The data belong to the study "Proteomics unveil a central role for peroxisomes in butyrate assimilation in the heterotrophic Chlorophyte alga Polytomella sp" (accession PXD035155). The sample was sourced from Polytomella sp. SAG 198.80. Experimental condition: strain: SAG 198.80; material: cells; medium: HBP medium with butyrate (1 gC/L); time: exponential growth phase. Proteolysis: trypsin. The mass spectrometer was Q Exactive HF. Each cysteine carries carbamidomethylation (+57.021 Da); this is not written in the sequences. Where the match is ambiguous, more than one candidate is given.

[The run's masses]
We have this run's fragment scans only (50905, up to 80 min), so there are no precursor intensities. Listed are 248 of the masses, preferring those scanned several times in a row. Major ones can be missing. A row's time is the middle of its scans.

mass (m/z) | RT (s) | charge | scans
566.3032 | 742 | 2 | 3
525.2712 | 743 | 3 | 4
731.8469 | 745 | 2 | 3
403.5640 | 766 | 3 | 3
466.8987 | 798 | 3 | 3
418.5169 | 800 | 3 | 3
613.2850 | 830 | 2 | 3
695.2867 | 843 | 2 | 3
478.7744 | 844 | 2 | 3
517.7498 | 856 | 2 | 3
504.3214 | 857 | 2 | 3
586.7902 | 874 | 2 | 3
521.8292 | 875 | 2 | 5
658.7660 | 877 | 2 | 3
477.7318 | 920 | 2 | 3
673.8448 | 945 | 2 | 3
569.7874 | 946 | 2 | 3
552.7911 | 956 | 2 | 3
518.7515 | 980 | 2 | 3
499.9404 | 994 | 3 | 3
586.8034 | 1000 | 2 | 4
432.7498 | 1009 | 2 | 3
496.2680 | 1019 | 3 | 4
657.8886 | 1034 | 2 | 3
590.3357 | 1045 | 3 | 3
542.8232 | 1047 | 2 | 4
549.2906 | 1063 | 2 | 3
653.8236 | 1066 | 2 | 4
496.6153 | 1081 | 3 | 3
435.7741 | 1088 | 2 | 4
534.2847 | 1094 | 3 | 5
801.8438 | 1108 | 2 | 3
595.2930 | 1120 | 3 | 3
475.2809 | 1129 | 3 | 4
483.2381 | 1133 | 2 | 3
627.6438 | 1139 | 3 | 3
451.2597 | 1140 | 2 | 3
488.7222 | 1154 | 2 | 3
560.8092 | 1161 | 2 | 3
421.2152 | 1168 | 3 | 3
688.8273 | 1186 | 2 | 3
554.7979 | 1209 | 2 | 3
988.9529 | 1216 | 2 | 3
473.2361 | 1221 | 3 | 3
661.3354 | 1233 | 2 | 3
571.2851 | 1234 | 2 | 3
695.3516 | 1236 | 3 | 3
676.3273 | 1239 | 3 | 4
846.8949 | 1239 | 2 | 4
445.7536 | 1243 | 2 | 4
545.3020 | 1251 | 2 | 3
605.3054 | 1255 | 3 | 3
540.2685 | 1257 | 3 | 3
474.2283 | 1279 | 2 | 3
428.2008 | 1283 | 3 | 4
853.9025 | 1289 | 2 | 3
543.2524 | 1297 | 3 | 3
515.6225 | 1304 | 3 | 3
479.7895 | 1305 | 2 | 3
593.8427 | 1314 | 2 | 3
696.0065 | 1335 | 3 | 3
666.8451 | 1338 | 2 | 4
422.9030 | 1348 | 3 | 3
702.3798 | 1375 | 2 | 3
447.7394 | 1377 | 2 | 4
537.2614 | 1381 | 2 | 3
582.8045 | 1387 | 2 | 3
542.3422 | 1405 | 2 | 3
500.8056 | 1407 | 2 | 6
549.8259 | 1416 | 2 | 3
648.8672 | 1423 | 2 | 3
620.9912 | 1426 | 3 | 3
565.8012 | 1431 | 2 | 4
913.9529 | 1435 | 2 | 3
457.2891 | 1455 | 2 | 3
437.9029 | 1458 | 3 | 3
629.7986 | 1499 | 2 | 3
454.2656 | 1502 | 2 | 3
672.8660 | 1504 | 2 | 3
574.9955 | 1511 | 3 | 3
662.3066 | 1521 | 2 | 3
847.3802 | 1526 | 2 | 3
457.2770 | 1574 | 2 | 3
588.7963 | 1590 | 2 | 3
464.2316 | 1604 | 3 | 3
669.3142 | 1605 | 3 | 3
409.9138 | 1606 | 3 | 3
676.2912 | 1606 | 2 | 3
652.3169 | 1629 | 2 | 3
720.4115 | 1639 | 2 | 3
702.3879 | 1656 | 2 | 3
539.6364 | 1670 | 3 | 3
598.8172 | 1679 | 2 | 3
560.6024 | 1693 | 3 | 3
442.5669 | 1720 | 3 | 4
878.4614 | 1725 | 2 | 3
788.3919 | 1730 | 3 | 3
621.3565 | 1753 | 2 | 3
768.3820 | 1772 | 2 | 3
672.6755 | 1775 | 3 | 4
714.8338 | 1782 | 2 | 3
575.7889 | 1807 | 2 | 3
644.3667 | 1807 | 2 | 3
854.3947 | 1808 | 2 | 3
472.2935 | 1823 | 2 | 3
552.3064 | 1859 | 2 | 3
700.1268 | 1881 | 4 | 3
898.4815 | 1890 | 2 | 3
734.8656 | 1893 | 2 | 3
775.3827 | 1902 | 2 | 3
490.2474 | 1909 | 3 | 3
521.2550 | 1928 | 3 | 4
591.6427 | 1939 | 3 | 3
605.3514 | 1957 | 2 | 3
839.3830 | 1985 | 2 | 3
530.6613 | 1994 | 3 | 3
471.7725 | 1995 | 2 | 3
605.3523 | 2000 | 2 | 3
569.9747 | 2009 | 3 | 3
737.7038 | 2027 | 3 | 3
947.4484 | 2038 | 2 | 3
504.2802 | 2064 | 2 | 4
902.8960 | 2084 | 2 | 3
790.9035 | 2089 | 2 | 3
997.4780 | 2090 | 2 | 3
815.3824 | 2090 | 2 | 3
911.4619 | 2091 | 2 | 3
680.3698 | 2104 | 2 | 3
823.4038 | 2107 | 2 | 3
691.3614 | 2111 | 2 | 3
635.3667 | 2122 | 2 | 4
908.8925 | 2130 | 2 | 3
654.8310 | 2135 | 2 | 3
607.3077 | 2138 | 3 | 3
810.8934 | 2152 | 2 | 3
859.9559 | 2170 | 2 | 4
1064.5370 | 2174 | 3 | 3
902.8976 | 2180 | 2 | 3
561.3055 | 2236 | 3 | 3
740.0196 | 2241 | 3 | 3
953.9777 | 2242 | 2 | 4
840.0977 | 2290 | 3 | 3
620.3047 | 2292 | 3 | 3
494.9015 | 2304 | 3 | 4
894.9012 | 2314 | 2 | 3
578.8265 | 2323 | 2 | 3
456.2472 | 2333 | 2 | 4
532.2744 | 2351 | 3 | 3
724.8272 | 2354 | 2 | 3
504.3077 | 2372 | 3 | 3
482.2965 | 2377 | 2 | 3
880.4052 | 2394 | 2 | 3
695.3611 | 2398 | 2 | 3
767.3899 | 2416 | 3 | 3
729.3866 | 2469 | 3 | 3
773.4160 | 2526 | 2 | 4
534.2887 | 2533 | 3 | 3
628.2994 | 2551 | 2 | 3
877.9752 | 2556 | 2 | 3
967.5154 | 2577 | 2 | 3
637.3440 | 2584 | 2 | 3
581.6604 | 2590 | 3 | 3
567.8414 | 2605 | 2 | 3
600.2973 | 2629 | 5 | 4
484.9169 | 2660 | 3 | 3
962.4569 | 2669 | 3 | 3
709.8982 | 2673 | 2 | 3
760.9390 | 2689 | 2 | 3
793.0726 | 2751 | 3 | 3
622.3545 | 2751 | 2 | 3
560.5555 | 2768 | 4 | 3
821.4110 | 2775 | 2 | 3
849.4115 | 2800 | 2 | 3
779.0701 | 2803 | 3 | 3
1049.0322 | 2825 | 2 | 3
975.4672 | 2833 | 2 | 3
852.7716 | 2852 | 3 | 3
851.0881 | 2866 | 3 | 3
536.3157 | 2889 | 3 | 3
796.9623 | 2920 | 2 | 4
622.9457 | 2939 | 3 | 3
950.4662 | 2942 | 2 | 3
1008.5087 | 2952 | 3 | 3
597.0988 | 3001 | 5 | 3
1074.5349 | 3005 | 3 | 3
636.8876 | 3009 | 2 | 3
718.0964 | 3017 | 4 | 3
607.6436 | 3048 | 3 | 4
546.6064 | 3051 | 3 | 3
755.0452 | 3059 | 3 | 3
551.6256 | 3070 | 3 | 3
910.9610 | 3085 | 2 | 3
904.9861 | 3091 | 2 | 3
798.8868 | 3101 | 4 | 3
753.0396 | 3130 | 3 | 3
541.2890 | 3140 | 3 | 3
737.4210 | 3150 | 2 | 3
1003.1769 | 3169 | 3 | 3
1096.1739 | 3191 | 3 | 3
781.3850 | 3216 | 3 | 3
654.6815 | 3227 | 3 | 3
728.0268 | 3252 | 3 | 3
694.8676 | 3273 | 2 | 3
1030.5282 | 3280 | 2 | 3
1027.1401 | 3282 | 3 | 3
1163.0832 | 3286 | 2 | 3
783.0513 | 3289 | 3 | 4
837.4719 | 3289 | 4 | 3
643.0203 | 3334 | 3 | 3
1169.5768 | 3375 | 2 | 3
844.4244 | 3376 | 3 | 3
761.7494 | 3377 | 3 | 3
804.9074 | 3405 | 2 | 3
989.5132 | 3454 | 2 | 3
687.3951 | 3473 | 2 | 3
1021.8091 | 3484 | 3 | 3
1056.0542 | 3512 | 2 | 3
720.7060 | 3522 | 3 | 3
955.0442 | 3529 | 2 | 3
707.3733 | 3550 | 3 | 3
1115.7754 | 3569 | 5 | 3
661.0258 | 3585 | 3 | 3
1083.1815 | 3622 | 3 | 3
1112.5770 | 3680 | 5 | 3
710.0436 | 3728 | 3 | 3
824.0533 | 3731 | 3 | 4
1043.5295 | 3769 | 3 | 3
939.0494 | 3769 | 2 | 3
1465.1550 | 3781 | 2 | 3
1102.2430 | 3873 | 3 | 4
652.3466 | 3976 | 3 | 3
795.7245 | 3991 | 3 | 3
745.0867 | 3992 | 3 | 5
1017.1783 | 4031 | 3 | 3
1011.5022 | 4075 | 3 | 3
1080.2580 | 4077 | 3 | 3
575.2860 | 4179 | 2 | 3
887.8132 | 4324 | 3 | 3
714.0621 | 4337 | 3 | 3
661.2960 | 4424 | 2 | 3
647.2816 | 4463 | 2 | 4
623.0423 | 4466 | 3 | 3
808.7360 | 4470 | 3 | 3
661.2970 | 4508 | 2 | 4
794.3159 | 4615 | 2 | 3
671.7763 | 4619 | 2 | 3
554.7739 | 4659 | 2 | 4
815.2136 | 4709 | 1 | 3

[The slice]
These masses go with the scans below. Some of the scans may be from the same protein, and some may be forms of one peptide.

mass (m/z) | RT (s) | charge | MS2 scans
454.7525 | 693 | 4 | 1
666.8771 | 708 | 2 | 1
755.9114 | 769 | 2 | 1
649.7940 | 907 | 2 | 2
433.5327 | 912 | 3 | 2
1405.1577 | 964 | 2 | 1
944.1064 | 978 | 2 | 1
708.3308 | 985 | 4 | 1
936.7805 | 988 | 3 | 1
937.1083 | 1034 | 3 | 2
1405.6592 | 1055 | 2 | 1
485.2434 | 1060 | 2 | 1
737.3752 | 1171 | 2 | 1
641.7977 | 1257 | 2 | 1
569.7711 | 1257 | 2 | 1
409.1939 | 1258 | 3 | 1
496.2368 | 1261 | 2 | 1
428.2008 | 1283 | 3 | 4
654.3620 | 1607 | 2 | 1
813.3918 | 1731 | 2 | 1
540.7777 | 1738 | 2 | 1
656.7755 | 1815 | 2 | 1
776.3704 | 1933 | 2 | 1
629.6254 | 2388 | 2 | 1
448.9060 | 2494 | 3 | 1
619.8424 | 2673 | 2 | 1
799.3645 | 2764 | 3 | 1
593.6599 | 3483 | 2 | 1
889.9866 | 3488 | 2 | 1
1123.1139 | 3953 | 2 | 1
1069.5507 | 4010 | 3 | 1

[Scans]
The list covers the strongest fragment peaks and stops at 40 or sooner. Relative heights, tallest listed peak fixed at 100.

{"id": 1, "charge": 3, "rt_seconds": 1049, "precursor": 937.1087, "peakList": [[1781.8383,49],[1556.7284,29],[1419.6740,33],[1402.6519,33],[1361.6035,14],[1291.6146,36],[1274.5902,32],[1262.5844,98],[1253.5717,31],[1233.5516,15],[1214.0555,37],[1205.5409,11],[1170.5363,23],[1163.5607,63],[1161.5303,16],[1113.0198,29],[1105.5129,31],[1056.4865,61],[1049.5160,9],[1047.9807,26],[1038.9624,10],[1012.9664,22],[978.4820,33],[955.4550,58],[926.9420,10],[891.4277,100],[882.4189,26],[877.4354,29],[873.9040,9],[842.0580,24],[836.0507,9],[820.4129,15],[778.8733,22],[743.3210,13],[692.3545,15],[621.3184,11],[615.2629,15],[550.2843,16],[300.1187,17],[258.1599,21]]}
Call: WVPSDLSN[Deamidated]GAPQHQQGGATGGAAATSNTK (almost certain, 99%)
Protein: methylmalonate-semialdehyde dehydrogenase (CoA acylating) (PPAR00522_LOCUS416, A0A7S0UIT6, Polytomella parva)
Fragment matches: 550.28 [y5] | 621.32 [y6] | 692.35 [y7] | 820.41 [y9] | 877.44 [y10] | 978.48 [y11] | 1049.52 [y12] | 1163.56 [y14] | 1291.61 [y15] | 1419.67 [y16] | 1556.73 [y17] | 778.87 [y17 2+] | 1781.84 [y19] | 891.43 [y19 2+] | 926.94 [y20 2+] | 955.46 [y21 2+] | 1012.97 [y22 2+] | 1056.49 [y23 2+] | 1113.02 [y24 2+] | 1170.54 [y25 2+] | 1214.06 [y26 2+] | 1262.58 [y27 2+] | 842.06 [y27 3+] | 1253.57 [b12] | 1274.59 [y15-NH3] | 1402.65 [y16-NH3] | 882.42 [y19-H2O 2+] | 1047.98 [y23-NH3 2+] | 1161.53 [y25-H2O 2+] | 1205.54 [y26-NH3 2+] | 258.16 [a2] | 300.12 [int. PSD] | 615.26 [int. PSDLSN[Deamidated]]

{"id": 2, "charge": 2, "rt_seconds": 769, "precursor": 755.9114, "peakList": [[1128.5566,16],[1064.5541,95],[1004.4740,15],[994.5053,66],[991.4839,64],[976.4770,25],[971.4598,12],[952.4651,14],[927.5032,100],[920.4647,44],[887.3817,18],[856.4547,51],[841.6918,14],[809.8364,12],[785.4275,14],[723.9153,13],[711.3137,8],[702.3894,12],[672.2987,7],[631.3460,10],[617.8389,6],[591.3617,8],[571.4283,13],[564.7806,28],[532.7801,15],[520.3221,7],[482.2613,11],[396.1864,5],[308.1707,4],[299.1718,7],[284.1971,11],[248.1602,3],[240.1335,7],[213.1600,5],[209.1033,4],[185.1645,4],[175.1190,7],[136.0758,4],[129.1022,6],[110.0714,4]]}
Call: VIAVHAAM[Oxidation]AGGTGLAR (almost certain, 99%)
Protein: 1-deoxy-D-xylulose-5-phosphate synthase (PPAR00522_LOCUS18701, A0A7S0YPI9, Polytomella parva)
Fragment matches: 175.12 [y1] | 631.35 [y7] | 702.39 [y8] | 920.46 [y10] | 991.48 [y11] | 1128.56 [y12] | 564.78 [y12 2+] | 213.16 [b2] | 284.20 [b3] | 520.32 [b5] | 591.36 [b6] | 994.51 [b11] | 785.43 [y9-CH4SO] | 927.50 [y11-CH4SO] | 1064.55 [y12-CH4SO] | 532.78 [y12-CH4SO 2+] | 185.16 [a2] | 723.92 [precursor-CH4SO 2+] | 308.17 [int. AVH] | 110.07 [imm. H]

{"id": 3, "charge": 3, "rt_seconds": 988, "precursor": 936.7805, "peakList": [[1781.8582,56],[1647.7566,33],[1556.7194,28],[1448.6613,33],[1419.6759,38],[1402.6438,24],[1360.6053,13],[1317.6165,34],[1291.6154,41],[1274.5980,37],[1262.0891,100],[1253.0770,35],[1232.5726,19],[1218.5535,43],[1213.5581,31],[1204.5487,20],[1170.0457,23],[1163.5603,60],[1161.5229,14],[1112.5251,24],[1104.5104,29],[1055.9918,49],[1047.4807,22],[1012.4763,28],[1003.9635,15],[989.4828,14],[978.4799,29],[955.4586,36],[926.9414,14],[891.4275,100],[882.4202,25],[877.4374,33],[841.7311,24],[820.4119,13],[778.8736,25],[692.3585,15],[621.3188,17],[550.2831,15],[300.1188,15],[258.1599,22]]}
Against scan 1, the neutral mass is about 0.98 Da lighter. Recurring here: scan 1's y15, y16, y17, y17 2+, y19, y19 2+, y20 2+ and y21 2+. Shifted by that mass, divided by the ion's charge: that scan's y22 2+ to 1012.48, y23 2+ to 1055.99, y24 2+ to 1112.53, y25 2+ to 1170.05, y26 2+ to 1213.56.
Call: WVPSDLSNGAPQHQQGGATGGAAATSNTK (almost certain, 99%)
Protein: methylmalonate-semialdehyde dehydrogenase (CoA acylating) (PPAR00522_LOCUS416, A0A7S0UIT6, Polytomella parva)
Fragment matches: 550.28 [y5] | 621.32 [y6] | 692.36 [y7] | 820.41 [y9] | 877.44 [y10] | 978.48 [y11] | 1163.56 [y14] | 1291.62 [y15] | 1419.68 [y16] | 1556.72 [y17] | 778.87 [y17 2+] | 1781.86 [y19] | 891.43 [y19 2+] | 926.94 [y20 2+] | 955.46 [y21 2+] | 1012.48 [y22 2+] | 1055.99 [y23 2+] | 1112.53 [y24 2+] | 1170.05 [y25 2+] | 1213.56 [y26 2+] | 1262.09 [y27 2+] | 841.73 [y27 3+] | 1274.60 [y15-NH3] | 1402.64 [y16-NH3] | 882.42 [y19-H2O 2+] | 1003.96 [y22-NH3 2+] | 1047.48 [y23-NH3 2+] | 1161.52 [y25-NH3 2+] | 1204.55 [y26-H2O 2+] | 1253.08 [y27-H2O 2+] | 258.16 [a2] | 300.12 [int. PSD]

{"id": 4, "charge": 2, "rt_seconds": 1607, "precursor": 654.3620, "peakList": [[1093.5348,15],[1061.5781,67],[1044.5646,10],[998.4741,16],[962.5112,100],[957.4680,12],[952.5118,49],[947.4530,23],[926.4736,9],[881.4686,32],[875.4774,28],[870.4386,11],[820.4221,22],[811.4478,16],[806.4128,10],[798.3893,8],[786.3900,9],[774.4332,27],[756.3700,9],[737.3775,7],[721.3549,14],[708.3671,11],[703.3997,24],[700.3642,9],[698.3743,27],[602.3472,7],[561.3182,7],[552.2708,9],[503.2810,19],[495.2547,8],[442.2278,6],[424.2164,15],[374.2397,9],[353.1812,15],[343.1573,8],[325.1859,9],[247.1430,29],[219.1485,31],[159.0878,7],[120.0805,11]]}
Call: APSVAGGFLTSATK with an M+1 precursor (about even, 60%)
Protein: PCI domain-containing protein (PPAR00522_LOCUS6434, A0A7S0UV71, Polytomella parva), if the peptide is right
Fragment matches: 881.47 [y9] | 952.51 [y10] | 602.35 [y6-H2O] | 120.08 [imm. F]

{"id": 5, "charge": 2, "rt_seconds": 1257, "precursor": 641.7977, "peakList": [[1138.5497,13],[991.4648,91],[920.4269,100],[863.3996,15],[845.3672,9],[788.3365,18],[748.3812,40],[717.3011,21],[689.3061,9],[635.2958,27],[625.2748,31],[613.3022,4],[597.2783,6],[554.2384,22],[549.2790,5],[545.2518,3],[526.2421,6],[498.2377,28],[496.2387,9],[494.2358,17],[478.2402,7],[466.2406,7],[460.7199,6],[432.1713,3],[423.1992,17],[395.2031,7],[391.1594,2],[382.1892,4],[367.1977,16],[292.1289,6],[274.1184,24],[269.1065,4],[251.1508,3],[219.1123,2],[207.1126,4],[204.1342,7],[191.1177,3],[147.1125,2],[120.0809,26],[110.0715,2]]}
Call: GSFAGDLHMYGK (almost certain, 99%)
Protein: methylmalonate-semialdehyde dehydrogenase (CoA acylating) (PPAR00522_LOCUS416, A0A7S0UIT6, Polytomella parva)
Fragment matches: 147.11 [y1] | 204.13 [y2] | 367.20 [y3] | 498.24 [y4] | 635.30 [y5] | 748.38 [y6] | 863.40 [y7] | 920.43 [y8] | 460.72 [y8 2+] | 991.46 [y9] | 496.24 [y9 2+] | 292.13 [b3] | 423.20 [y7-H2O 2+] | 274.12 [b3-H2O] | 191.12 [int. FA-CO] | 219.11 [int. FA] | 251.15 [int. LH] | 269.11 [int. HM] | 382.19 [int. LHM] | 391.16 [int. FAGD] | 432.17 [int. HMY] | 545.25 [int. LHMY] | 110.07 [imm. H] | 120.08 [imm. F]

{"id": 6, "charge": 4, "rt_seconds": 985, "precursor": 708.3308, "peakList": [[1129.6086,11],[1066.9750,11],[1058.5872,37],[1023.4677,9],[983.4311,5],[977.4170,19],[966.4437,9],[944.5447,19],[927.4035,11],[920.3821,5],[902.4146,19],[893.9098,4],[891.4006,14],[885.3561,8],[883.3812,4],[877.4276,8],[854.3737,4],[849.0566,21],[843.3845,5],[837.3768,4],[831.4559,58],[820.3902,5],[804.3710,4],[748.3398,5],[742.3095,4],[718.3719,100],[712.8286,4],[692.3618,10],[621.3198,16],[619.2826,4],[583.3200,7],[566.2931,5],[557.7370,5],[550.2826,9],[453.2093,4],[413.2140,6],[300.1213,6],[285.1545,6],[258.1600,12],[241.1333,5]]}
Call: unknown

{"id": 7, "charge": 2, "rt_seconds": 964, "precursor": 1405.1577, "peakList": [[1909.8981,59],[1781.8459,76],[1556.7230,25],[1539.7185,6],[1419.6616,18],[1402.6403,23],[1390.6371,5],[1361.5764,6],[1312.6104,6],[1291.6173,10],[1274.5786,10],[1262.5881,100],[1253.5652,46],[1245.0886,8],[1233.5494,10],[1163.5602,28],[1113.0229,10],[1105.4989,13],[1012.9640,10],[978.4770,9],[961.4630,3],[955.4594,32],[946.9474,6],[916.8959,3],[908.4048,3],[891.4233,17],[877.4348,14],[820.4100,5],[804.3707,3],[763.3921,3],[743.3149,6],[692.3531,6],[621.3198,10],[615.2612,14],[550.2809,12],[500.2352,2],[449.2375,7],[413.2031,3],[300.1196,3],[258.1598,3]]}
Same neutral mass as scan 1, at another charge. Shared peaks include scan 1's y16, y17, y19, y19 2+, y21 2+, y22 2+, y24 2+ and y27 2+.
Call: WVPSDLSN[Deamidated]GAPQHQQGGATGGAAATSNTK (almost certain, 99%)
Protein: methylmalonate-semialdehyde dehydrogenase (CoA acylating) (PPAR00522_LOCUS416, A0A7S0UIT6, Polytomella parva)
Fragment matches: 449.24 [y4] | 550.28 [y5] | 621.32 [y6] | 692.35 [y7] | 763.39 [y8] | 820.41 [y9] | 877.43 [y10] | 978.48 [y11] | 1163.56 [y14] | 1291.62 [y15] | 1419.66 [y16] | 1556.72 [y17] | 1781.85 [y19] | 891.42 [y19 2+] | 1909.90 [y21] | 955.46 [y21 2+] | 1012.96 [y22 2+] | 1113.02 [y24 2+] | 1262.59 [y27 2+] | 1253.57 [b12] | 1390.64 [b13] | 961.46 [y11-NH3] | 1274.58 [y15-NH3] | 1402.64 [y16-NH3] | 1539.72 [y17-NH3] | 946.95 [y21-NH3 2+] | 258.16 [a2] | 300.12 [int. PSD] | 413.20 [int. PSDL] | 500.24 [int. PSDLS] | 615.26 [int. PSDLSN[Deamidated]]

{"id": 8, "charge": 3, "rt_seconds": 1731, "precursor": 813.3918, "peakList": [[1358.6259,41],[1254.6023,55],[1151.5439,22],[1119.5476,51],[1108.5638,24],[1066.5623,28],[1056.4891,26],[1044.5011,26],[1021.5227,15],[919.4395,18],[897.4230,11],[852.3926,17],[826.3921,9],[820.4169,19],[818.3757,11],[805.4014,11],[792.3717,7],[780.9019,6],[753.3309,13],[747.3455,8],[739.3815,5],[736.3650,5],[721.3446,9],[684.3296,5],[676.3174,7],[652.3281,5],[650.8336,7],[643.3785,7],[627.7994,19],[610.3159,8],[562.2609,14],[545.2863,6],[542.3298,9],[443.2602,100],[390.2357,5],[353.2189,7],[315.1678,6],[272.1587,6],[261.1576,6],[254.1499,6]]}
Call: no confident match

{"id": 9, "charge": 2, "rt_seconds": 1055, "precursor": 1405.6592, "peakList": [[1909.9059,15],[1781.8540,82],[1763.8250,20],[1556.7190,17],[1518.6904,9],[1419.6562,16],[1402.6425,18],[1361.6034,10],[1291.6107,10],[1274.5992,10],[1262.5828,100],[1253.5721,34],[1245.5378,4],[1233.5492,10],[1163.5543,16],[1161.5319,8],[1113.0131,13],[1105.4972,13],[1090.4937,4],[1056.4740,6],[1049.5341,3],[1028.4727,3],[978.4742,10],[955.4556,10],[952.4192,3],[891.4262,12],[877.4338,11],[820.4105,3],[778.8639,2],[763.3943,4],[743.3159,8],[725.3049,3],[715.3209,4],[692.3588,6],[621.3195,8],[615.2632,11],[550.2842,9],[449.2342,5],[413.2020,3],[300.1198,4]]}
Call: WVPSDLSN[Deamidated]GAPQHQQGGATGGAAATSNTK with an M+1 precursor (highly likely, 90%)
Protein: methylmalonate-semialdehyde dehydrogenase (CoA acylating) (PPAR00522_LOCUS416, A0A7S0UIT6, Polytomella parva)
Fragment matches: 449.23 [y4] | 550.28 [y5] | 621.32 [y6] | 692.36 [y7] | 763.39 [y8] | 820.41 [y9] | 877.43 [y10] | 978.47 [y11] | 1049.53 [y12] | 1163.55 [y14] | 1291.61 [y15] | 1419.66 [y16] | 1556.72 [y17] | 778.86 [y17 2+] | 1781.85 [y19] | 891.43 [y19 2+] | 1909.91 [y21] | 955.46 [y21 2+] | 1056.47 [y23 2+] | 1113.01 [y24 2+] | 1262.58 [y27 2+] | 1028.47 [b10] | 1253.57 [b12] | 1518.69 [b14] | 1274.60 [y15-NH3] | 1402.64 [y16-NH3] | 1763.83 [y19-H2O] | 1161.53 [y25-H2O 2+] | 300.12 [int. PSD] | 413.20 [int. PSDL] | 615.26 [int. PSDLSN[Deamidated]]

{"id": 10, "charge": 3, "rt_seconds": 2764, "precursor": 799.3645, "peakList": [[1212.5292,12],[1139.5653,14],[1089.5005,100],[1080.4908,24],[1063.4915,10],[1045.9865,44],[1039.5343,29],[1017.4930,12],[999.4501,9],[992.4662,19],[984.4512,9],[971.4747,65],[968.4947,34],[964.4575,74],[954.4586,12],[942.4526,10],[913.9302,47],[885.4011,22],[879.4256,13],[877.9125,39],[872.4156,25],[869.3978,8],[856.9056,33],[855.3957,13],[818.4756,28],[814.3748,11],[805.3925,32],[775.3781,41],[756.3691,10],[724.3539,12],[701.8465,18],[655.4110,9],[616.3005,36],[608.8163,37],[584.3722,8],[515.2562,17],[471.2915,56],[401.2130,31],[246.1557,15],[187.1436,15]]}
Call: AM[Oxidation]SYTNYFADSLIAEADRDAR (highly likely, 90%)
Protein: 1-deoxy-D-xylulose-5-phosphate synthase (PPAR00522_LOCUS18701, A0A7S0YPI9, Polytomella parva)
Fragment matches: 246.16 [y2] | 608.82 [y11 2+] | 701.85 [y13 2+] | 775.38 [y14 2+] | 856.91 [y15 2+] | 913.93 [y16 2+] | 964.46 [y17 2+] | 1045.99 [y18 2+] | 1089.50 [y19 2+] | 814.37 [y7-H2O] | 1080.49 [y19-H2O 2+]

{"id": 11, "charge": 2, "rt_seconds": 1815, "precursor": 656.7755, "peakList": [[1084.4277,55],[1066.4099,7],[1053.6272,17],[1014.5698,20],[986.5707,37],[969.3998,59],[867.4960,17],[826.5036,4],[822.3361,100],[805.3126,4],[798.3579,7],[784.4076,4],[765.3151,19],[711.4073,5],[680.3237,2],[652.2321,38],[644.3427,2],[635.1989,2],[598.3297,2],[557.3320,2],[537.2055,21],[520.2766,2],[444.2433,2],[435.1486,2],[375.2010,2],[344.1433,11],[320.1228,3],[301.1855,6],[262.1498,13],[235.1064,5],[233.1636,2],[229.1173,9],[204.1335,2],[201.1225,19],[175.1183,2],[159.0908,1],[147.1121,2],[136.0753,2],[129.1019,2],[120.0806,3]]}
Call: DLDFGIDCDSR (almost certain, 99%)
Protein: ABC transporter domain-containing protein (PPAR00522_LOCUS490, A0A7S0UP19, Polytomella parva)
Fragment matches: 175.12 [y1] | 262.15 [y2] | 537.21 [y4] | 652.23 [y5] | 765.32 [y6] | 822.34 [y7] | 969.40 [y8] | 1084.43 [y9] | 229.12 [b2] | 344.14 [b3] | 635.20 [y5-NH3] | 805.31 [y7-NH3] | 1066.41 [y9-H2O] | 201.12 [a2] | 320.12 [int. DFG] | 120.08 [imm. F]

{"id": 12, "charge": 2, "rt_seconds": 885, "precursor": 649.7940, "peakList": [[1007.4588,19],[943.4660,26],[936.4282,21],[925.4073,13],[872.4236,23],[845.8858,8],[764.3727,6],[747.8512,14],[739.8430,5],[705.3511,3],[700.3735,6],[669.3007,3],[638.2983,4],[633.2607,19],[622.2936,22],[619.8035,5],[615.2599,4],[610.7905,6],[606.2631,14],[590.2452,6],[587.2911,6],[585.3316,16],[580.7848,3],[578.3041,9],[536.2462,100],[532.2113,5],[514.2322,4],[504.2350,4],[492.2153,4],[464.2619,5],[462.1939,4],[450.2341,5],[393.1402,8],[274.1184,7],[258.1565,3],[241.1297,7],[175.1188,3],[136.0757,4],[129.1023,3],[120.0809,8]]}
Compared with scan 5, this peptide measures about 15.99 Da heavier. Shifted by that mass, divided by the ion's charge: that scan's y4 to 514.23, y6 to 764.37, y8 to 936.43, y9 to 1007.46, y9 2+ to 504.24.
Call: GSFAGDLHM[Oxidation]YGK (highly likely, 90%)
Protein: methylmalonate-semialdehyde dehydrogenase (CoA acylating) (PPAR00522_LOCUS416, A0A7S0UIT6, Polytomella parva)
Fragment matches: 514.23 [y4] | 764.37 [y6] | 936.43 [y8] | 1007.46 [y9] | 504.24 [y9 2+] | 129.10 [y1-H2O] | 450.23 [y4-CH4SO] | 587.29 [y5-CH4SO] | 700.37 [y6-CH4SO] | 872.42 [y8-CH4SO] | 943.47 [y9-CH4SO] | 274.12 [b3-H2O] | 120.08 [imm. F] | 136.08 [imm. Y]

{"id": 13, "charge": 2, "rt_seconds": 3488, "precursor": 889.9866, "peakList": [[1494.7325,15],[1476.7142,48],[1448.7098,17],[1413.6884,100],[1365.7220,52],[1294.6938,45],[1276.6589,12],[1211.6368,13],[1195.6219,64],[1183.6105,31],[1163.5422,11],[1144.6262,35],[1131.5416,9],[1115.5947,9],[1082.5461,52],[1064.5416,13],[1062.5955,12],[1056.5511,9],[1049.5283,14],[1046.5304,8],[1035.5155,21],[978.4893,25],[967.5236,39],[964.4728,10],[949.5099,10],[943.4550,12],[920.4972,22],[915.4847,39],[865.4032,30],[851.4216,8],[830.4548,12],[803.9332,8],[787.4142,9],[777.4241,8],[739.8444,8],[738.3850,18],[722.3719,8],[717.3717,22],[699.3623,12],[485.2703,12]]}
Call: TALQAVIDHIQEELAK (almost certain, 99%)
Protein: ABC transporter domain-containing protein (PPAR00522_LOCUS490, A0A7S0UP19, Polytomella parva)
Fragment matches: 717.37 [y6] | 830.45 [y7] | 967.52 [y8] | 1082.55 [y9] | 1195.62 [y10] | 1294.69 [y11] | 1365.72 [y12] | 803.93 [y14 2+] | 485.27 [b5] | 949.51 [b9] | 1062.60 [b10] | 1448.71 [b13] | 699.36 [y6-H2O] | 1064.54 [y9-H2O] | 1276.66 [y11-H2O] | 738.39 [y13-H2O 2+]

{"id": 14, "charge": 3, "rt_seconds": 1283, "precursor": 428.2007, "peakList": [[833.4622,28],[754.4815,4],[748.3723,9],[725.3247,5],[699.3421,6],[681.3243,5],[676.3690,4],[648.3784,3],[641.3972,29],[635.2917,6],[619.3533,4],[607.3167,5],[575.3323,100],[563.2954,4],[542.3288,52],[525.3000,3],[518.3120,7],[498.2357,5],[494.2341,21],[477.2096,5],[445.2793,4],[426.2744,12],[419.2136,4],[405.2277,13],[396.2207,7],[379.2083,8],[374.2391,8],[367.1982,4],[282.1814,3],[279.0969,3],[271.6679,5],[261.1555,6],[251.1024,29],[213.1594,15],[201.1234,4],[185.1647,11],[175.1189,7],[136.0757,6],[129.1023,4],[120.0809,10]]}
Same neutral mass as scan 5, at another charge and at about the same time. Shared peaks include scan 5's y3, y4, y5 and y6.
Call: GSFAGDLHMYGK (highly likely, 90%)
Protein: methylmalonate-semialdehyde dehydrogenase (CoA acylating) (PPAR00522_LOCUS416, A0A7S0UIT6, Polytomella parva)
Fragment matches: 367.20 [y3] | 498.24 [y4] | 635.29 [y5] | 748.37 [y6] | 129.10 [y1-H2O] | 120.08 [imm. F] | 136.08 [imm. Y]

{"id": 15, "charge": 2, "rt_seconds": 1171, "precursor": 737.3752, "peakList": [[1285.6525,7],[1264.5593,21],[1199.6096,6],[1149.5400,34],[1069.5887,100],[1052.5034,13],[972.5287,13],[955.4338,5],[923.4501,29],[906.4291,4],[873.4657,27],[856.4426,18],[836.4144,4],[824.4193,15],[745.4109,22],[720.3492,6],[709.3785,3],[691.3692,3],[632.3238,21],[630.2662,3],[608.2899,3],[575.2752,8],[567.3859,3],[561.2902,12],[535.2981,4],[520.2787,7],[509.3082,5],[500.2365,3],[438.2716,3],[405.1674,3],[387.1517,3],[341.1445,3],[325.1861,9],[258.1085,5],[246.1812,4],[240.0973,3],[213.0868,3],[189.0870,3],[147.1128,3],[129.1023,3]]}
Call: TSSEPVQLAAEDVK (almost certain, 99%)
Protein: PCI domain-containing protein (PPAR00522_LOCUS6434, A0A7S0UV71, Polytomella parva)
Fragment matches: 147.11 [y1] | 246.18 [y2] | 561.29 [y5] | 632.32 [y6] | 745.41 [y7] | 873.47 [y8] | 972.53 [y9] | 1069.59 [y10] | 535.30 [y10 2+] | 1285.65 [y12] | 189.09 [b2] | 405.17 [b4] | 129.10 [y1-H2O] | 856.44 [y8-NH3] | 258.11 [b3-H2O] | 387.15 [b4-H2O] | 824.42 [b8-H2O] | 325.19 [int. PVQ] | 438.27 [int. PVQL] | 509.31 [int. PVQLA]
Likely co-fragmented peptide: LPDPESTTNPEFK (2+, m/z 737.86): 520.28 [y4] | 836.41 [y7] | 923.45 [y8] | 955.43 [b9] | 1149.54 [y10]

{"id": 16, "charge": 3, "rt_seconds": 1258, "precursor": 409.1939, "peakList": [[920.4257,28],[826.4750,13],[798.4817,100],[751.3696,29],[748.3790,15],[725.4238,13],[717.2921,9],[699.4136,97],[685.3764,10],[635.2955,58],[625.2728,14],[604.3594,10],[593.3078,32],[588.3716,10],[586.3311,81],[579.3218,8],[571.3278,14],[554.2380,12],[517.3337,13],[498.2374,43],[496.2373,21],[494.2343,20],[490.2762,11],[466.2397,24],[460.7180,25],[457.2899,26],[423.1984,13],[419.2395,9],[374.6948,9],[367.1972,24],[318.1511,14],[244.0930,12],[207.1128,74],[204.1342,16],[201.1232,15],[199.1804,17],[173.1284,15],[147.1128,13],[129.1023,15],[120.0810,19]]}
Against scan 14, this peptide measures about 57.02 Da lighter. The peaks in common include that scan's y3, y4, y5 and y6.
Call: SFAGDLHMYGK (almost certain, 99%)
Protein: methylmalonate-semialdehyde dehydrogenase (CoA acylating) (PPAR00522_LOCUS416, A0A7S0UIT6, Polytomella parva)
Fragment matches: 147.11 [y1] | 204.13 [y2] | 367.20 [y3] | 498.24 [y4] | 635.30 [y5] | 318.15 [y5 2+] | 748.38 [y6] | 374.69 [y6 2+] | 920.43 [y8] | 460.72 [y8 2+] | 496.24 [y9 2+] | 129.10 [y1-H2O] | 423.20 [y7-H2O 2+] | 207.11 [a2] | 244.09 [int. AGD] | 120.08 [imm. F]

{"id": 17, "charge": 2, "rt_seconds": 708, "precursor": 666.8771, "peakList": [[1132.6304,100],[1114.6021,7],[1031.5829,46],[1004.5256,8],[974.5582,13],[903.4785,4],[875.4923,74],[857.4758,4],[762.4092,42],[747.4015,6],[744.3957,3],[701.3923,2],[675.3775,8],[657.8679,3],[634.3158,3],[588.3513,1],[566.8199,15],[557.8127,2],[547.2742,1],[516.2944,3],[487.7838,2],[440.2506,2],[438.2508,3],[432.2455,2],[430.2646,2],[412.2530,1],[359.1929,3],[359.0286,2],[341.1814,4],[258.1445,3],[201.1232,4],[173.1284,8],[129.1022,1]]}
Call: TVTGVLSSRPTSK (almost certain, 99%)
Protein: ABC transporter domain-containing protein (PPAR00522_LOCUS490, A0A7S0UP19, Polytomella parva)
Fragment matches: 432.25 [y4] | 588.35 [y5] | 675.38 [y6] | 762.41 [y7] | 875.49 [y8] | 438.25 [y8 2+] | 974.56 [y9] | 487.78 [y9 2+] | 1031.58 [y10] | 516.29 [y10 2+] | 1132.63 [y11] | 566.82 [y11 2+] | 201.12 [b2] | 359.19 [b4] | 129.10 [y1-H2O] | 744.40 [y7-H2O] | 857.48 [y8-H2O] | 557.81 [y11-H2O 2+] | 341.18 [b4-H2O] | 440.25 [b5-H2O] | 173.13 [a2] | 657.87 [precursor-H2O 2+] | 258.14 [int. VTG]

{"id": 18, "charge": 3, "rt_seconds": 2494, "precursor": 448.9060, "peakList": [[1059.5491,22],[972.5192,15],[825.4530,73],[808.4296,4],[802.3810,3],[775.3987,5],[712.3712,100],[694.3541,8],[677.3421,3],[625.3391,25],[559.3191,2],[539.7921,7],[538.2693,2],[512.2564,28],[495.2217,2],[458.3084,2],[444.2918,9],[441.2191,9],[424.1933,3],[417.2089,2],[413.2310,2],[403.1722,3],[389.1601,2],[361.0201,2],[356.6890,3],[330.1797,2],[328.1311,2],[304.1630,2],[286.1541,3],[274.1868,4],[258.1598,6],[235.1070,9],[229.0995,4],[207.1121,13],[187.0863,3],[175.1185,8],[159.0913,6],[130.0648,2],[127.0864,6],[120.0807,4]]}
Call: VWSFLSLAHER (almost certain, 99%)
Protein: PCI domain-containing protein (PPAR00522_LOCUS6434, A0A7S0UV71, Polytomella parva)
Fragment matches: 175.12 [y1] | 304.16 [y2] | 441.22 [y3] | 512.26 [y4] | 625.34 [y5] | 712.37 [y6] | 356.69 [y6 2+] | 825.45 [y7] | 413.23 [y7 2+] | 972.52 [y8] | 1059.55 [y9] | 286.15 [b2] | 424.19 [y3-NH3] | 694.35 [y6-H2O] | 808.43 [y7-NH3] | 258.16 [a2] | 207.11 [int. SF-CO] | 235.11 [int. SF] | 120.08 [imm. F] | 159.09 [imm. W]

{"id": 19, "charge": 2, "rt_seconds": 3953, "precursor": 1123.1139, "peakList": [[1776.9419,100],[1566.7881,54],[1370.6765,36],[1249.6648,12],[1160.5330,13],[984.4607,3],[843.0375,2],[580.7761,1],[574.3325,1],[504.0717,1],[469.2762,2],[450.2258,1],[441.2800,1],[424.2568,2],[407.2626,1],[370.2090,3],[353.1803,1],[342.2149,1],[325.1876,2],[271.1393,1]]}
Call: VGVNVPIPVPLPYFSFTGWR (highly likely, 90%)
Protein: methylmalonate-semialdehyde dehydrogenase (CoA acylating) (PPAR00522_LOCUS416, A0A7S0UIT6, Polytomella parva)
Fragment matches: 1160.53 [y9] | 1370.68 [y11] | 1566.79 [y13] | 1776.94 [y15] | 370.21 [b4] | 469.28 [b5] | 353.18 [b4-NH3] | 441.28 [a5] | 271.14 [int. GVN] | 407.26 [int. VPIP]

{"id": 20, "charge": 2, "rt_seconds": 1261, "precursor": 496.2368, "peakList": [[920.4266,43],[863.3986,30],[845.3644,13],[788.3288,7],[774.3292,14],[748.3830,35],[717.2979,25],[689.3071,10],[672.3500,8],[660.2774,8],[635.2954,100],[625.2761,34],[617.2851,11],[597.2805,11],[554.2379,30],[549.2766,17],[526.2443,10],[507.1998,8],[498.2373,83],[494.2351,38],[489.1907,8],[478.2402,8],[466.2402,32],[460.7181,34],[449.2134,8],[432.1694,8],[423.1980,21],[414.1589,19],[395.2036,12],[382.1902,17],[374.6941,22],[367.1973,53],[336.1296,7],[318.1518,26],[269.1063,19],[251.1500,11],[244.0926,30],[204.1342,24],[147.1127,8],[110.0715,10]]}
Compared with scan 16, this peptide measures about 234.10 Da lighter. The peaks in common include that scan's y3, y4, y5, y5 2+, y6, y6 2+, y8 and y8 2+.
Call: AGDLHMYGK (almost certain, 99%)
Protein: methylmalonate-semialdehyde dehydrogenase (CoA acylating) (PPAR00522_LOCUS416, A0A7S0UIT6, Polytomella parva)
Fragment matches: 147.11 [y1] | 204.13 [y2] | 367.20 [y3] | 498.24 [y4] | 635.30 [y5] | 318.15 [y5 2+] | 748.38 [y6] | 374.69 [y6 2+] | 920.43 [y8] | 460.72 [y8 2+] | 244.09 [b3] | 494.24 [b5] | 625.28 [b6] | 845.36 [b8] | 423.20 [y7-H2O 2+] | 466.24 [a5] | 597.28 [a6] | 251.15 [int. LH] | 269.11 [int. HM] | 382.19 [int. LHM] | 432.17 [int. HMY] | 489.19 [int. HMYG] | 110.07 [imm. H]

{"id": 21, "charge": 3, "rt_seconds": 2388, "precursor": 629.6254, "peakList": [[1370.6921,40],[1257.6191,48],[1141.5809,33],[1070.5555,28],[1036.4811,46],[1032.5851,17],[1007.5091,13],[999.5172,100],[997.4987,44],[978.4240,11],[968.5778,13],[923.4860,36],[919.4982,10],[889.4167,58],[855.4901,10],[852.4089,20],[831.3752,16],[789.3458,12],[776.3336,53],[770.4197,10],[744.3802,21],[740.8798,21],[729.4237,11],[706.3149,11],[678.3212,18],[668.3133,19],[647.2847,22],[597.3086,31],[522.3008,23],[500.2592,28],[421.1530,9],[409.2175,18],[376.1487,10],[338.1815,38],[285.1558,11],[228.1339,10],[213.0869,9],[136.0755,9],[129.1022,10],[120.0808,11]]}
Call: QMTLPDYFIEHGDYR with an M+2 precursor (highly likely, 90%)
Protein: 1-deoxy-D-xylulose-5-phosphate synthase (PPAR00522_LOCUS18701, A0A7S0YPI9, Polytomella parva)
Fragment matches: 338.18 [y2] | 647.28 [y5] | 776.33 [y6] | 889.42 [y7] | 1036.48 [y8] | 706.31 [y11 2+] | 668.31 [b6-H2O] | 831.38 [b7-H2O] | 978.42 [b8-H2O] | 376.15 [int. PDY] | 120.08 [imm. F] | 136.08 [imm. Y]

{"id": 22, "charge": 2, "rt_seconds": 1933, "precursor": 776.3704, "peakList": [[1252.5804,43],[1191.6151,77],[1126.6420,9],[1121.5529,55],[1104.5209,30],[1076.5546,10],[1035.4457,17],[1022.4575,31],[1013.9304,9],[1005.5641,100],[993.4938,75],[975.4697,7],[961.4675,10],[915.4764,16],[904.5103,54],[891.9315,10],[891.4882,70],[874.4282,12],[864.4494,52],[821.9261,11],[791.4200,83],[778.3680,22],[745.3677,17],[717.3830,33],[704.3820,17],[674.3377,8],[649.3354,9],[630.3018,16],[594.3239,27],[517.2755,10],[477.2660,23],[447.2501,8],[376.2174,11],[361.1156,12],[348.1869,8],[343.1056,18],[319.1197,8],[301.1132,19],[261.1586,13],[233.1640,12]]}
Call: NGQMQEFSIVENR (highly likely, 90%)
Protein: PCI domain-containing protein (PPAR00522_LOCUS6434, A0A7S0UV71, Polytomella parva)
Fragment matches: 517.28 [y4] | 717.38 [y6] | 864.45 [y7] | 993.49 [y8] | 1121.55 [y9] | 1252.58 [y10] | 1035.45 [b9] | 975.47 [y8-H2O] | 1104.52 [y9-NH3] | 348.19 [int. FSI]

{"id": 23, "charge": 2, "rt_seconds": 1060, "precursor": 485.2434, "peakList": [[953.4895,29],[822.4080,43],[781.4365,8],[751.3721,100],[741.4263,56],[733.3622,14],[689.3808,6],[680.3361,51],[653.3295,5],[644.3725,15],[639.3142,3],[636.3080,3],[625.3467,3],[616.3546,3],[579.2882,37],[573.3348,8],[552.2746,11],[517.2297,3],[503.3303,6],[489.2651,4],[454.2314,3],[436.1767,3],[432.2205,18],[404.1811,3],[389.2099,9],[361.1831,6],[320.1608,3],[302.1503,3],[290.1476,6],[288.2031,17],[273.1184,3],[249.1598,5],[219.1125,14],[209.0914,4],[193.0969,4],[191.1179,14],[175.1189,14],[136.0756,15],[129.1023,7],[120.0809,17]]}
Call: FAATFAADR (almost certain, 99%)
Protein: PCI domain-containing protein (PPAR00522_LOCUS6434, A0A7S0UV71, Polytomella parva)
Fragment matches: 175.12 [y1] | 361.18 [y3] | 432.22 [y4] | 579.29 [y5] | 751.37 [y7] | 822.41 [y8] | 219.11 [b2] | 290.15 [b3] | 680.34 [b7] | 273.12 [y2-NH3] | 733.36 [y7-H2O] | 191.12 [a2] | 302.15 [int. ATF-H2O] | 320.16 [int. ATF] | 120.08 [imm. F]

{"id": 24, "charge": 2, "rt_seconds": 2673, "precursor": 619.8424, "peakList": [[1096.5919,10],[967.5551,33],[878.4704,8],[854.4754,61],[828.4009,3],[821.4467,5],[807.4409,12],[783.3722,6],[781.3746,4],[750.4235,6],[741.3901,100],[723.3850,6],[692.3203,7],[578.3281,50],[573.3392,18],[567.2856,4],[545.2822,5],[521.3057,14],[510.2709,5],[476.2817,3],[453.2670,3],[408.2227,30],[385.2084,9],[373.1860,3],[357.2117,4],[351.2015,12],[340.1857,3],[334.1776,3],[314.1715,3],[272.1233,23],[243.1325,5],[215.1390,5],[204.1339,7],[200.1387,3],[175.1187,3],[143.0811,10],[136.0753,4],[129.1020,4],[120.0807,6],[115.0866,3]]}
Call: AAELLYGLGFGK (almost certain, 99%)
Protein: ABC transporter domain-containing protein (PPAR00522_LOCUS490, A0A7S0UP19, Polytomella parva)
Fragment matches: 204.13 [y2] | 351.20 [y3] | 408.22 [y4] | 521.31 [y5] | 578.33 [y6] | 741.39 [y7] | 854.48 [y8] | 967.56 [y9] | 1096.59 [y10] | 143.08 [b2] | 272.12 [b3] | 385.21 [b4] | 129.10 [y1-H2O] | 334.18 [y3-NH3] | 115.09 [a2] | 357.21 [a4] | 215.14 [int. EL-CO] | 243.13 [int. EL] | 314.17 [int. AEL] | 120.08 [imm. F] | 136.08 [imm. Y]

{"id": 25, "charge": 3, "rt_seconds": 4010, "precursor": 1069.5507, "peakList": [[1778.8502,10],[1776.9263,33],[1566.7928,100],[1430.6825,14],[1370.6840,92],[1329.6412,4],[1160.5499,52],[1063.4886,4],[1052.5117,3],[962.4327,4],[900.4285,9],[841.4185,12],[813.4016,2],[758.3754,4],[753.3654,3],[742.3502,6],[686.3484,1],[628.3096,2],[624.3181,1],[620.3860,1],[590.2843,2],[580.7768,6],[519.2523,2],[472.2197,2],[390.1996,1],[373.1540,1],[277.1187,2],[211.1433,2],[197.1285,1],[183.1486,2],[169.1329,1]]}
Compared with scan 19, this peptide measures about 961.42 Da heavier. Shared peaks include scan 19's y9, y11, y13 and y15. Shifted by that mass: scan 19's b5 to 1430.68 (b14 here).
Call: FELEAPAGM[Oxidation]VGVNVPIPVPLPYFSFTGWR (highly likely, 90%)
Protein: methylmalonate-semialdehyde dehydrogenase (CoA acylating) (PPAR00522_LOCUS416, A0A7S0UIT6, Polytomella parva)
Fragment matches: 753.37 [y6] | 900.43 [y7] | 1063.49 [y8] | 1160.55 [y9] | 580.78 [y9 2+] | 1370.68 [y11] | 1566.79 [y13] | 1776.93 [y15] | 277.12 [b2] | 390.20 [b3] | 519.25 [b4] | 590.28 [b5] | 758.38 [b7] | 962.43 [b9] | 1430.68 [b14] | 628.31 [y10-H2O 2+] | 169.13 [int. VP-CO] | 183.15 [int. PI-CO] | 197.13 [int. VP] | 211.14 [int. PI] | 373.15 [int. PAGM[Oxidation]] | 472.22 [int. PAGM[Oxidation]V]

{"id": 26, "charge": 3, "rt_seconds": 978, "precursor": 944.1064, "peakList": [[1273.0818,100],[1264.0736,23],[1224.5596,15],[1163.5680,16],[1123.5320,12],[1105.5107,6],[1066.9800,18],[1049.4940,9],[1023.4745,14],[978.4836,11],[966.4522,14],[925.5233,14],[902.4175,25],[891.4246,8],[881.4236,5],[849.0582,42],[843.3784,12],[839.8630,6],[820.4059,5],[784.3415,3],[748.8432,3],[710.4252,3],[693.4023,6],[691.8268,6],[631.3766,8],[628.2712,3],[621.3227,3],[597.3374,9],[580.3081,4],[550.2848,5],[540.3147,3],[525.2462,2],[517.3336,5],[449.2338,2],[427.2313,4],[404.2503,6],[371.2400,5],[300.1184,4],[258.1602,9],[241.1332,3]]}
Call: no peptide assigned

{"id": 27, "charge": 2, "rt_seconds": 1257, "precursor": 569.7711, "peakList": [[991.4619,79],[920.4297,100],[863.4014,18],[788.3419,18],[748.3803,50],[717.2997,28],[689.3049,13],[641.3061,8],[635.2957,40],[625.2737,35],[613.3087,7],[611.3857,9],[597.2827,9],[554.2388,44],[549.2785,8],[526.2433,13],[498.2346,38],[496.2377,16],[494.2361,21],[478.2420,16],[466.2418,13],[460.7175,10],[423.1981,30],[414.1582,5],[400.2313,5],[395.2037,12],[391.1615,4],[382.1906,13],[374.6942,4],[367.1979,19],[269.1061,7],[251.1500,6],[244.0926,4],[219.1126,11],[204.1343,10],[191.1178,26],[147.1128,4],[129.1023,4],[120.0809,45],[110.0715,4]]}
Against scan 16, the neutral mass is about 87.03 Da lighter. Shared peaks include scan 16's y3, y4, y5, y6, y6 2+, y8, y8 2+ and y9 2+.
Call: FAGDLHMYGK (almost certain, 99%)
Protein: methylmalonate-semialdehyde dehydrogenase (CoA acylating) (PPAR00522_LOCUS416, A0A7S0UIT6, Polytomella parva)
Fragment matches: 147.11 [y1] | 204.13 [y2] | 367.20 [y3] | 498.23 [y4] | 635.30 [y5] | 748.38 [y6] | 374.69 [y6 2+] | 863.40 [y7] | 920.43 [y8] | 460.72 [y8 2+] | 991.46 [y9] | 496.24 [y9 2+] | 219.11 [b2] | 391.16 [b4] | 641.31 [b6] | 129.10 [y1-H2O] | 423.20 [y7-H2O 2+] | 191.12 [a2] | 613.31 [a6] | 244.09 [int. AGD] | 251.15 [int. LH] | 269.11 [int. HM] | 382.19 [int. LHM] | 110.07 [imm. H] | 120.08 [imm. F]

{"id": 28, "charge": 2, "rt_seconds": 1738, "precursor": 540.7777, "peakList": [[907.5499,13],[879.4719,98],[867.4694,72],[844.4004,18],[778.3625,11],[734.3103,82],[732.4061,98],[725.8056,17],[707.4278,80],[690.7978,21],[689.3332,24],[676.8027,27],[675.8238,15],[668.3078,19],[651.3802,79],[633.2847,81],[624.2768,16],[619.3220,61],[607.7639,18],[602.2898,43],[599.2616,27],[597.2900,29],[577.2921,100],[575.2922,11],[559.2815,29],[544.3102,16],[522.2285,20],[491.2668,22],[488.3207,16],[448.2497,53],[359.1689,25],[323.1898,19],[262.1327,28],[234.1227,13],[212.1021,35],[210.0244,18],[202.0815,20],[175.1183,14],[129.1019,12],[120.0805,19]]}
Call: SNFLQCIAK (almost certain, 99%)
Protein: ABC transporter domain-containing protein (PPAR00522_LOCUS490, A0A7S0UP19, Polytomella parva)
Fragment matches: 491.27 [y4] | 619.32 [y5] | 732.41 [y6] | 879.47 [y7] | 202.08 [b2] | 129.10 [y1-H2O] | 602.29 [y5-NH3] | 120.08 [imm. F]

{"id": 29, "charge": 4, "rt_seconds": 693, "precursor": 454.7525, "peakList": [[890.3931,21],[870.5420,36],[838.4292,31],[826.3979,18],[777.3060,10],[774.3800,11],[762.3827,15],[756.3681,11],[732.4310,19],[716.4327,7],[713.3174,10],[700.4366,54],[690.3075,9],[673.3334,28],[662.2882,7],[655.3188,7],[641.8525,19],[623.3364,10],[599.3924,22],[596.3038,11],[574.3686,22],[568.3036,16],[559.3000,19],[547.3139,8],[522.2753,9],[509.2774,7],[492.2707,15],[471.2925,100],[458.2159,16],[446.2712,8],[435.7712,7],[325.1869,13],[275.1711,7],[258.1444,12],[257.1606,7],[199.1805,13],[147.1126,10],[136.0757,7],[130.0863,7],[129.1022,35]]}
Call: ILDKM[Oxidation]EEAGLTKPVQK (almost certain, 99%)
Protein: ABC transporter domain-containing protein (PPAR00522_LOCUS490, A0A7S0UP19, Polytomella parva)
Fragment matches: 147.11 [y1] | 275.17 [y2] | 471.29 [y4] | 599.39 [y5] | 700.44 [y6] | 870.54 [y8] | 435.77 [y8 2+] | 492.27 [y13 3+] | 568.30 [y15 3+] | 129.10 [y1-H2O] | 130.09 [y1-NH3] | 257.16 [y2-H2O] | 258.14 [y2-NH3] | 199.18 [a2] | 325.19 [int. PVQ]

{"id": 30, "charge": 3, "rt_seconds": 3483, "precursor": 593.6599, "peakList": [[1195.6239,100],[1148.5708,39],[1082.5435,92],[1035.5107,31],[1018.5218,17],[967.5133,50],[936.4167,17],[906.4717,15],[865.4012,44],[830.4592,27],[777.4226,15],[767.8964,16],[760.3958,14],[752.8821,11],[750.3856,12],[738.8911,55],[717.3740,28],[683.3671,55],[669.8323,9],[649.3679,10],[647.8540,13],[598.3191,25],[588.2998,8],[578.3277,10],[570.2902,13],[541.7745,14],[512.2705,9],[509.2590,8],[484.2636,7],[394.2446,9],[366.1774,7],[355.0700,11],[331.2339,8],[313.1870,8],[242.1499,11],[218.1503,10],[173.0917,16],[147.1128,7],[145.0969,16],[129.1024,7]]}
Same neutral mass as scan 13, in a different charge state and at about the same time. Recurring here: scan 13's y6, y7, y8, y9 and y10.
Call: TALQAVIDHIQEELAK (almost certain, 99%)
Protein: ABC transporter domain-containing protein (PPAR00522_LOCUS490, A0A7S0UP19, Polytomella parva)
Fragment matches: 147.11 [y1] | 218.15 [y2] | 331.23 [y3] | 717.37 [y6] | 830.46 [y7] | 967.51 [y8] | 484.26 [y8 2+] | 1082.54 [y9] | 541.77 [y9 2+] | 1195.62 [y10] | 598.32 [y10 2+] | 647.85 [y11 2+] | 683.37 [y12 2+] | 173.09 [b2] | 129.10 [y1-H2O] | 738.89 [y13-NH3 2+] | 145.10 [a2] | 242.15 [int. LQ] | 313.19 [int. ALQ] | 366.18 [int. IDH]

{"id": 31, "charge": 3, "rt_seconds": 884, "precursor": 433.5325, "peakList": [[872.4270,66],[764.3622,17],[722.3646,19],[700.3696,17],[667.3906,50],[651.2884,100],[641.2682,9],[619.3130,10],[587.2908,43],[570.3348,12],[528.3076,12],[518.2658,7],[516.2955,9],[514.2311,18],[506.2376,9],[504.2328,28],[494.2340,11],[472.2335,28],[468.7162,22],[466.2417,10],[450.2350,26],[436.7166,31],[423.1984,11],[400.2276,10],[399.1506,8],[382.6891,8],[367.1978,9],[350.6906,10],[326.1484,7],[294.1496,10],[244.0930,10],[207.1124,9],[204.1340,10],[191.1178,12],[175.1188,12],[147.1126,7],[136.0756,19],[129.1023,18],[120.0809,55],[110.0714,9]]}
The same neutral mass as scan 12, at another charge and at about the same time. Recurring here: scan 12's y4, y6 and y9 2+.
Call: GSFAGDLHM[Oxidation]YGK (almost certain, 99%)
Protein: methylmalonate-semialdehyde dehydrogenase (CoA acylating) (PPAR00522_LOCUS416, A0A7S0UIT6, Polytomella parva)
Fragment matches: 147.11 [y1] | 204.13 [y2] | 367.20 [y3] | 514.23 [y4] | 651.29 [y5] | 326.15 [y5 2+] | 764.36 [y6] | 382.69 [y6 2+] | 468.72 [y8 2+] | 504.23 [y9 2+] | 129.10 [y1-H2O] | 450.24 [y4-CH4SO] | 587.29 [y5-CH4SO] | 294.15 [y5-CH4SO 2+] | 350.69 [y6-CH4SO 2+] | 872.43 [y8-CH4SO] | 436.72 [y8-CH4SO 2+] | 472.23 [y9-CH4SO 2+] | 244.09 [int. AGD] | 423.20 [int. GDLH] | 110.07 [imm. H] | 120.08 [imm. F] | 136.08 [imm. Y]

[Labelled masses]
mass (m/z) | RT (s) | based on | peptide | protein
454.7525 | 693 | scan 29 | ILDKM[Oxidation]EEAGLTKPVQK | ABC transporter domain-containing protein (A0A7S0UP19)
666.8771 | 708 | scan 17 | TVTGVLSSRPTSK | ABC transporter domain-containing protein (A0A7S0UP19)
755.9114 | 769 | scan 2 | VIAVHAAM[Oxidation]AGGTGLAR | 1-deoxy-D-xylulose-5-phosphate synthase (A0A7S0YPI9)
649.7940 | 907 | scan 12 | GSFAGDLHM[Oxidation]YGK | methylmalonate-semialdehyde dehydrogenase (CoA acylating) (A0A7S0UIT6)
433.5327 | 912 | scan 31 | GSFAGDLHM[Oxidation]YGK | methylmalonate-semialdehyde dehydrogenase (CoA acylating) (A0A7S0UIT6)
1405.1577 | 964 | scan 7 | WVPSDLSN[Deamidated]GAPQHQQGGATGGAAATSNTK | methylmalonate-semialdehyde dehydrogenase (CoA acylating) (A0A7S0UIT6)
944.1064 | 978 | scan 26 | unknown | -
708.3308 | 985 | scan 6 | unknown | -
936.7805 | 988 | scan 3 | WVPSDLSNGAPQHQQGGATGGAAATSNTK | methylmalonate-semialdehyde dehydrogenase (CoA acylating) (A0A7S0UIT6)
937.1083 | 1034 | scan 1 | WVPSDLSN[Deamidated]GAPQHQQGGATGGAAATSNTK | methylmalonate-semialdehyde dehydrogenase (CoA acylating) (A0A7S0UIT6)
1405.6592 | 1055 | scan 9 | WVPSDLSN[Deamidated]GAPQHQQGGATGGAAATSNTK with an M+1 precursor | methylmalonate-semialdehyde dehydrogenase (CoA acylating) (A0A7S0UIT6)
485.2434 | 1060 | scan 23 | FAATFAADR | PCI domain-containing protein (A0A7S0UV71)
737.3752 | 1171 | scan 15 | TSSEPVQLAAEDVK | PCI domain-containing protein (A0A7S0UV71)
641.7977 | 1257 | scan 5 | GSFAGDLHMYGK | methylmalonate-semialdehyde dehydrogenase (CoA acylating) (A0A7S0UIT6)
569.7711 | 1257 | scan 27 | FAGDLHMYGK | methylmalonate-semialdehyde dehydrogenase (CoA acylating) (A0A7S0UIT6)
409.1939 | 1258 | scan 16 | SFAGDLHMYGK | methylmalonate-semialdehyde dehydrogenase (CoA acylating) (A0A7S0UIT6)
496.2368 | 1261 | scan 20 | AGDLHMYGK | methylmalonate-semialdehyde dehydrogenase (CoA acylating) (A0A7S0UIT6)
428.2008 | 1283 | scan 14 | GSFAGDLHMYGK | methylmalonate-semialdehyde dehydrogenase (CoA acylating) (A0A7S0UIT6)
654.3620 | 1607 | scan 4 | APSVAGGFLTSATK with an M+1 precursor (uncertain) | PCI domain-containing protein (A0A7S0UV71), if the peptide is right
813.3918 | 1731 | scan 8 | unknown | -
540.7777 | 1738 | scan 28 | SNFLQCIAK | ABC transporter domain-containing protein (A0A7S0UP19)
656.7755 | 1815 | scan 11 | DLDFGIDCDSR | ABC transporter domain-containing protein (A0A7S0UP19)
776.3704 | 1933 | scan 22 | NGQMQEFSIVENR | PCI domain-containing protein (A0A7S0UV71)
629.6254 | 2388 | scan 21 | QMTLPDYFIEHGDYR with an M+2 precursor | 1-deoxy-D-xylulose-5-phosphate synthase (A0A7S0YPI9)
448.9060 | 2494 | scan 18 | VWSFLSLAHER | PCI domain-containing protein (A0A7S0UV71)
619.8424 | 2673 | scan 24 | AAELLYGLGFGK | ABC transporter domain-containing protein (A0A7S0UP19)
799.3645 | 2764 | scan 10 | AM[Oxidation]SYTNYFADSLIAEADRDAR | 1-deoxy-D-xylulose-5-phosphate synthase (A0A7S0YPI9)
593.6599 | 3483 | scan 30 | TALQAVIDHIQEELAK | ABC transporter domain-containing protein (A0A7S0UP19)
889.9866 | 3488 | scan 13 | TALQAVIDHIQEELAK | ABC transporter domain-containing protein (A0A7S0UP19)
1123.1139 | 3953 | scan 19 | VGVNVPIPVPLPYFSFTGWR | methylmalonate-semialdehyde dehydrogenase (CoA acylating) (A0A7S0UIT6)
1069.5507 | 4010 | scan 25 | FELEAPAGM[Oxidation]VGVNVPIPVPLPYFSFTGWR | methylmalonate-semialdehyde dehydrogenase (CoA acylating) (A0A7S0UIT6)

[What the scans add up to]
- Scans 1, 3, 5, 7, 9, 12, 14, 16, 19, 20, 25, 27 and 31: 7 peptides of methylmalonate-semialdehyde dehydrogenase (CoA acylating) (PPAR00522_LOCUS416, A0A7S0UIT6, Polytomella parva). These scans cover residues 473-513 and 529-557 of its 574 residues.
- Scans 2, 10 and 21: 3 peptides of 1-deoxy-D-xylulose-5-phosphate synthase (PPAR00522_LOCUS18701, A0A7S0YPI9, Polytomella parva). These scans cover residues 451-487 and 733-747 of its 777 residues.
- Scans 11, 13, 17, 24, 28, 29 and 30: 6 peptides of ABC transporter domain-containing protein (PPAR00522_LOCUS490, A0A7S0UP19, Polytomella parva). These scans cover residues 46-58, 99-107, 131-146, 184-195, 337-352 and 391-401 of its 600 residues.
- Scans 15, 18, 22 and 23: 4 peptides of PCI domain-containing protein (PPAR00522_LOCUS6434, A0A7S0UV71, Polytomella parva). These scans cover residues 112-125, 218-228 and 473-494 of its 633 residues. Scan 4 may belong here too.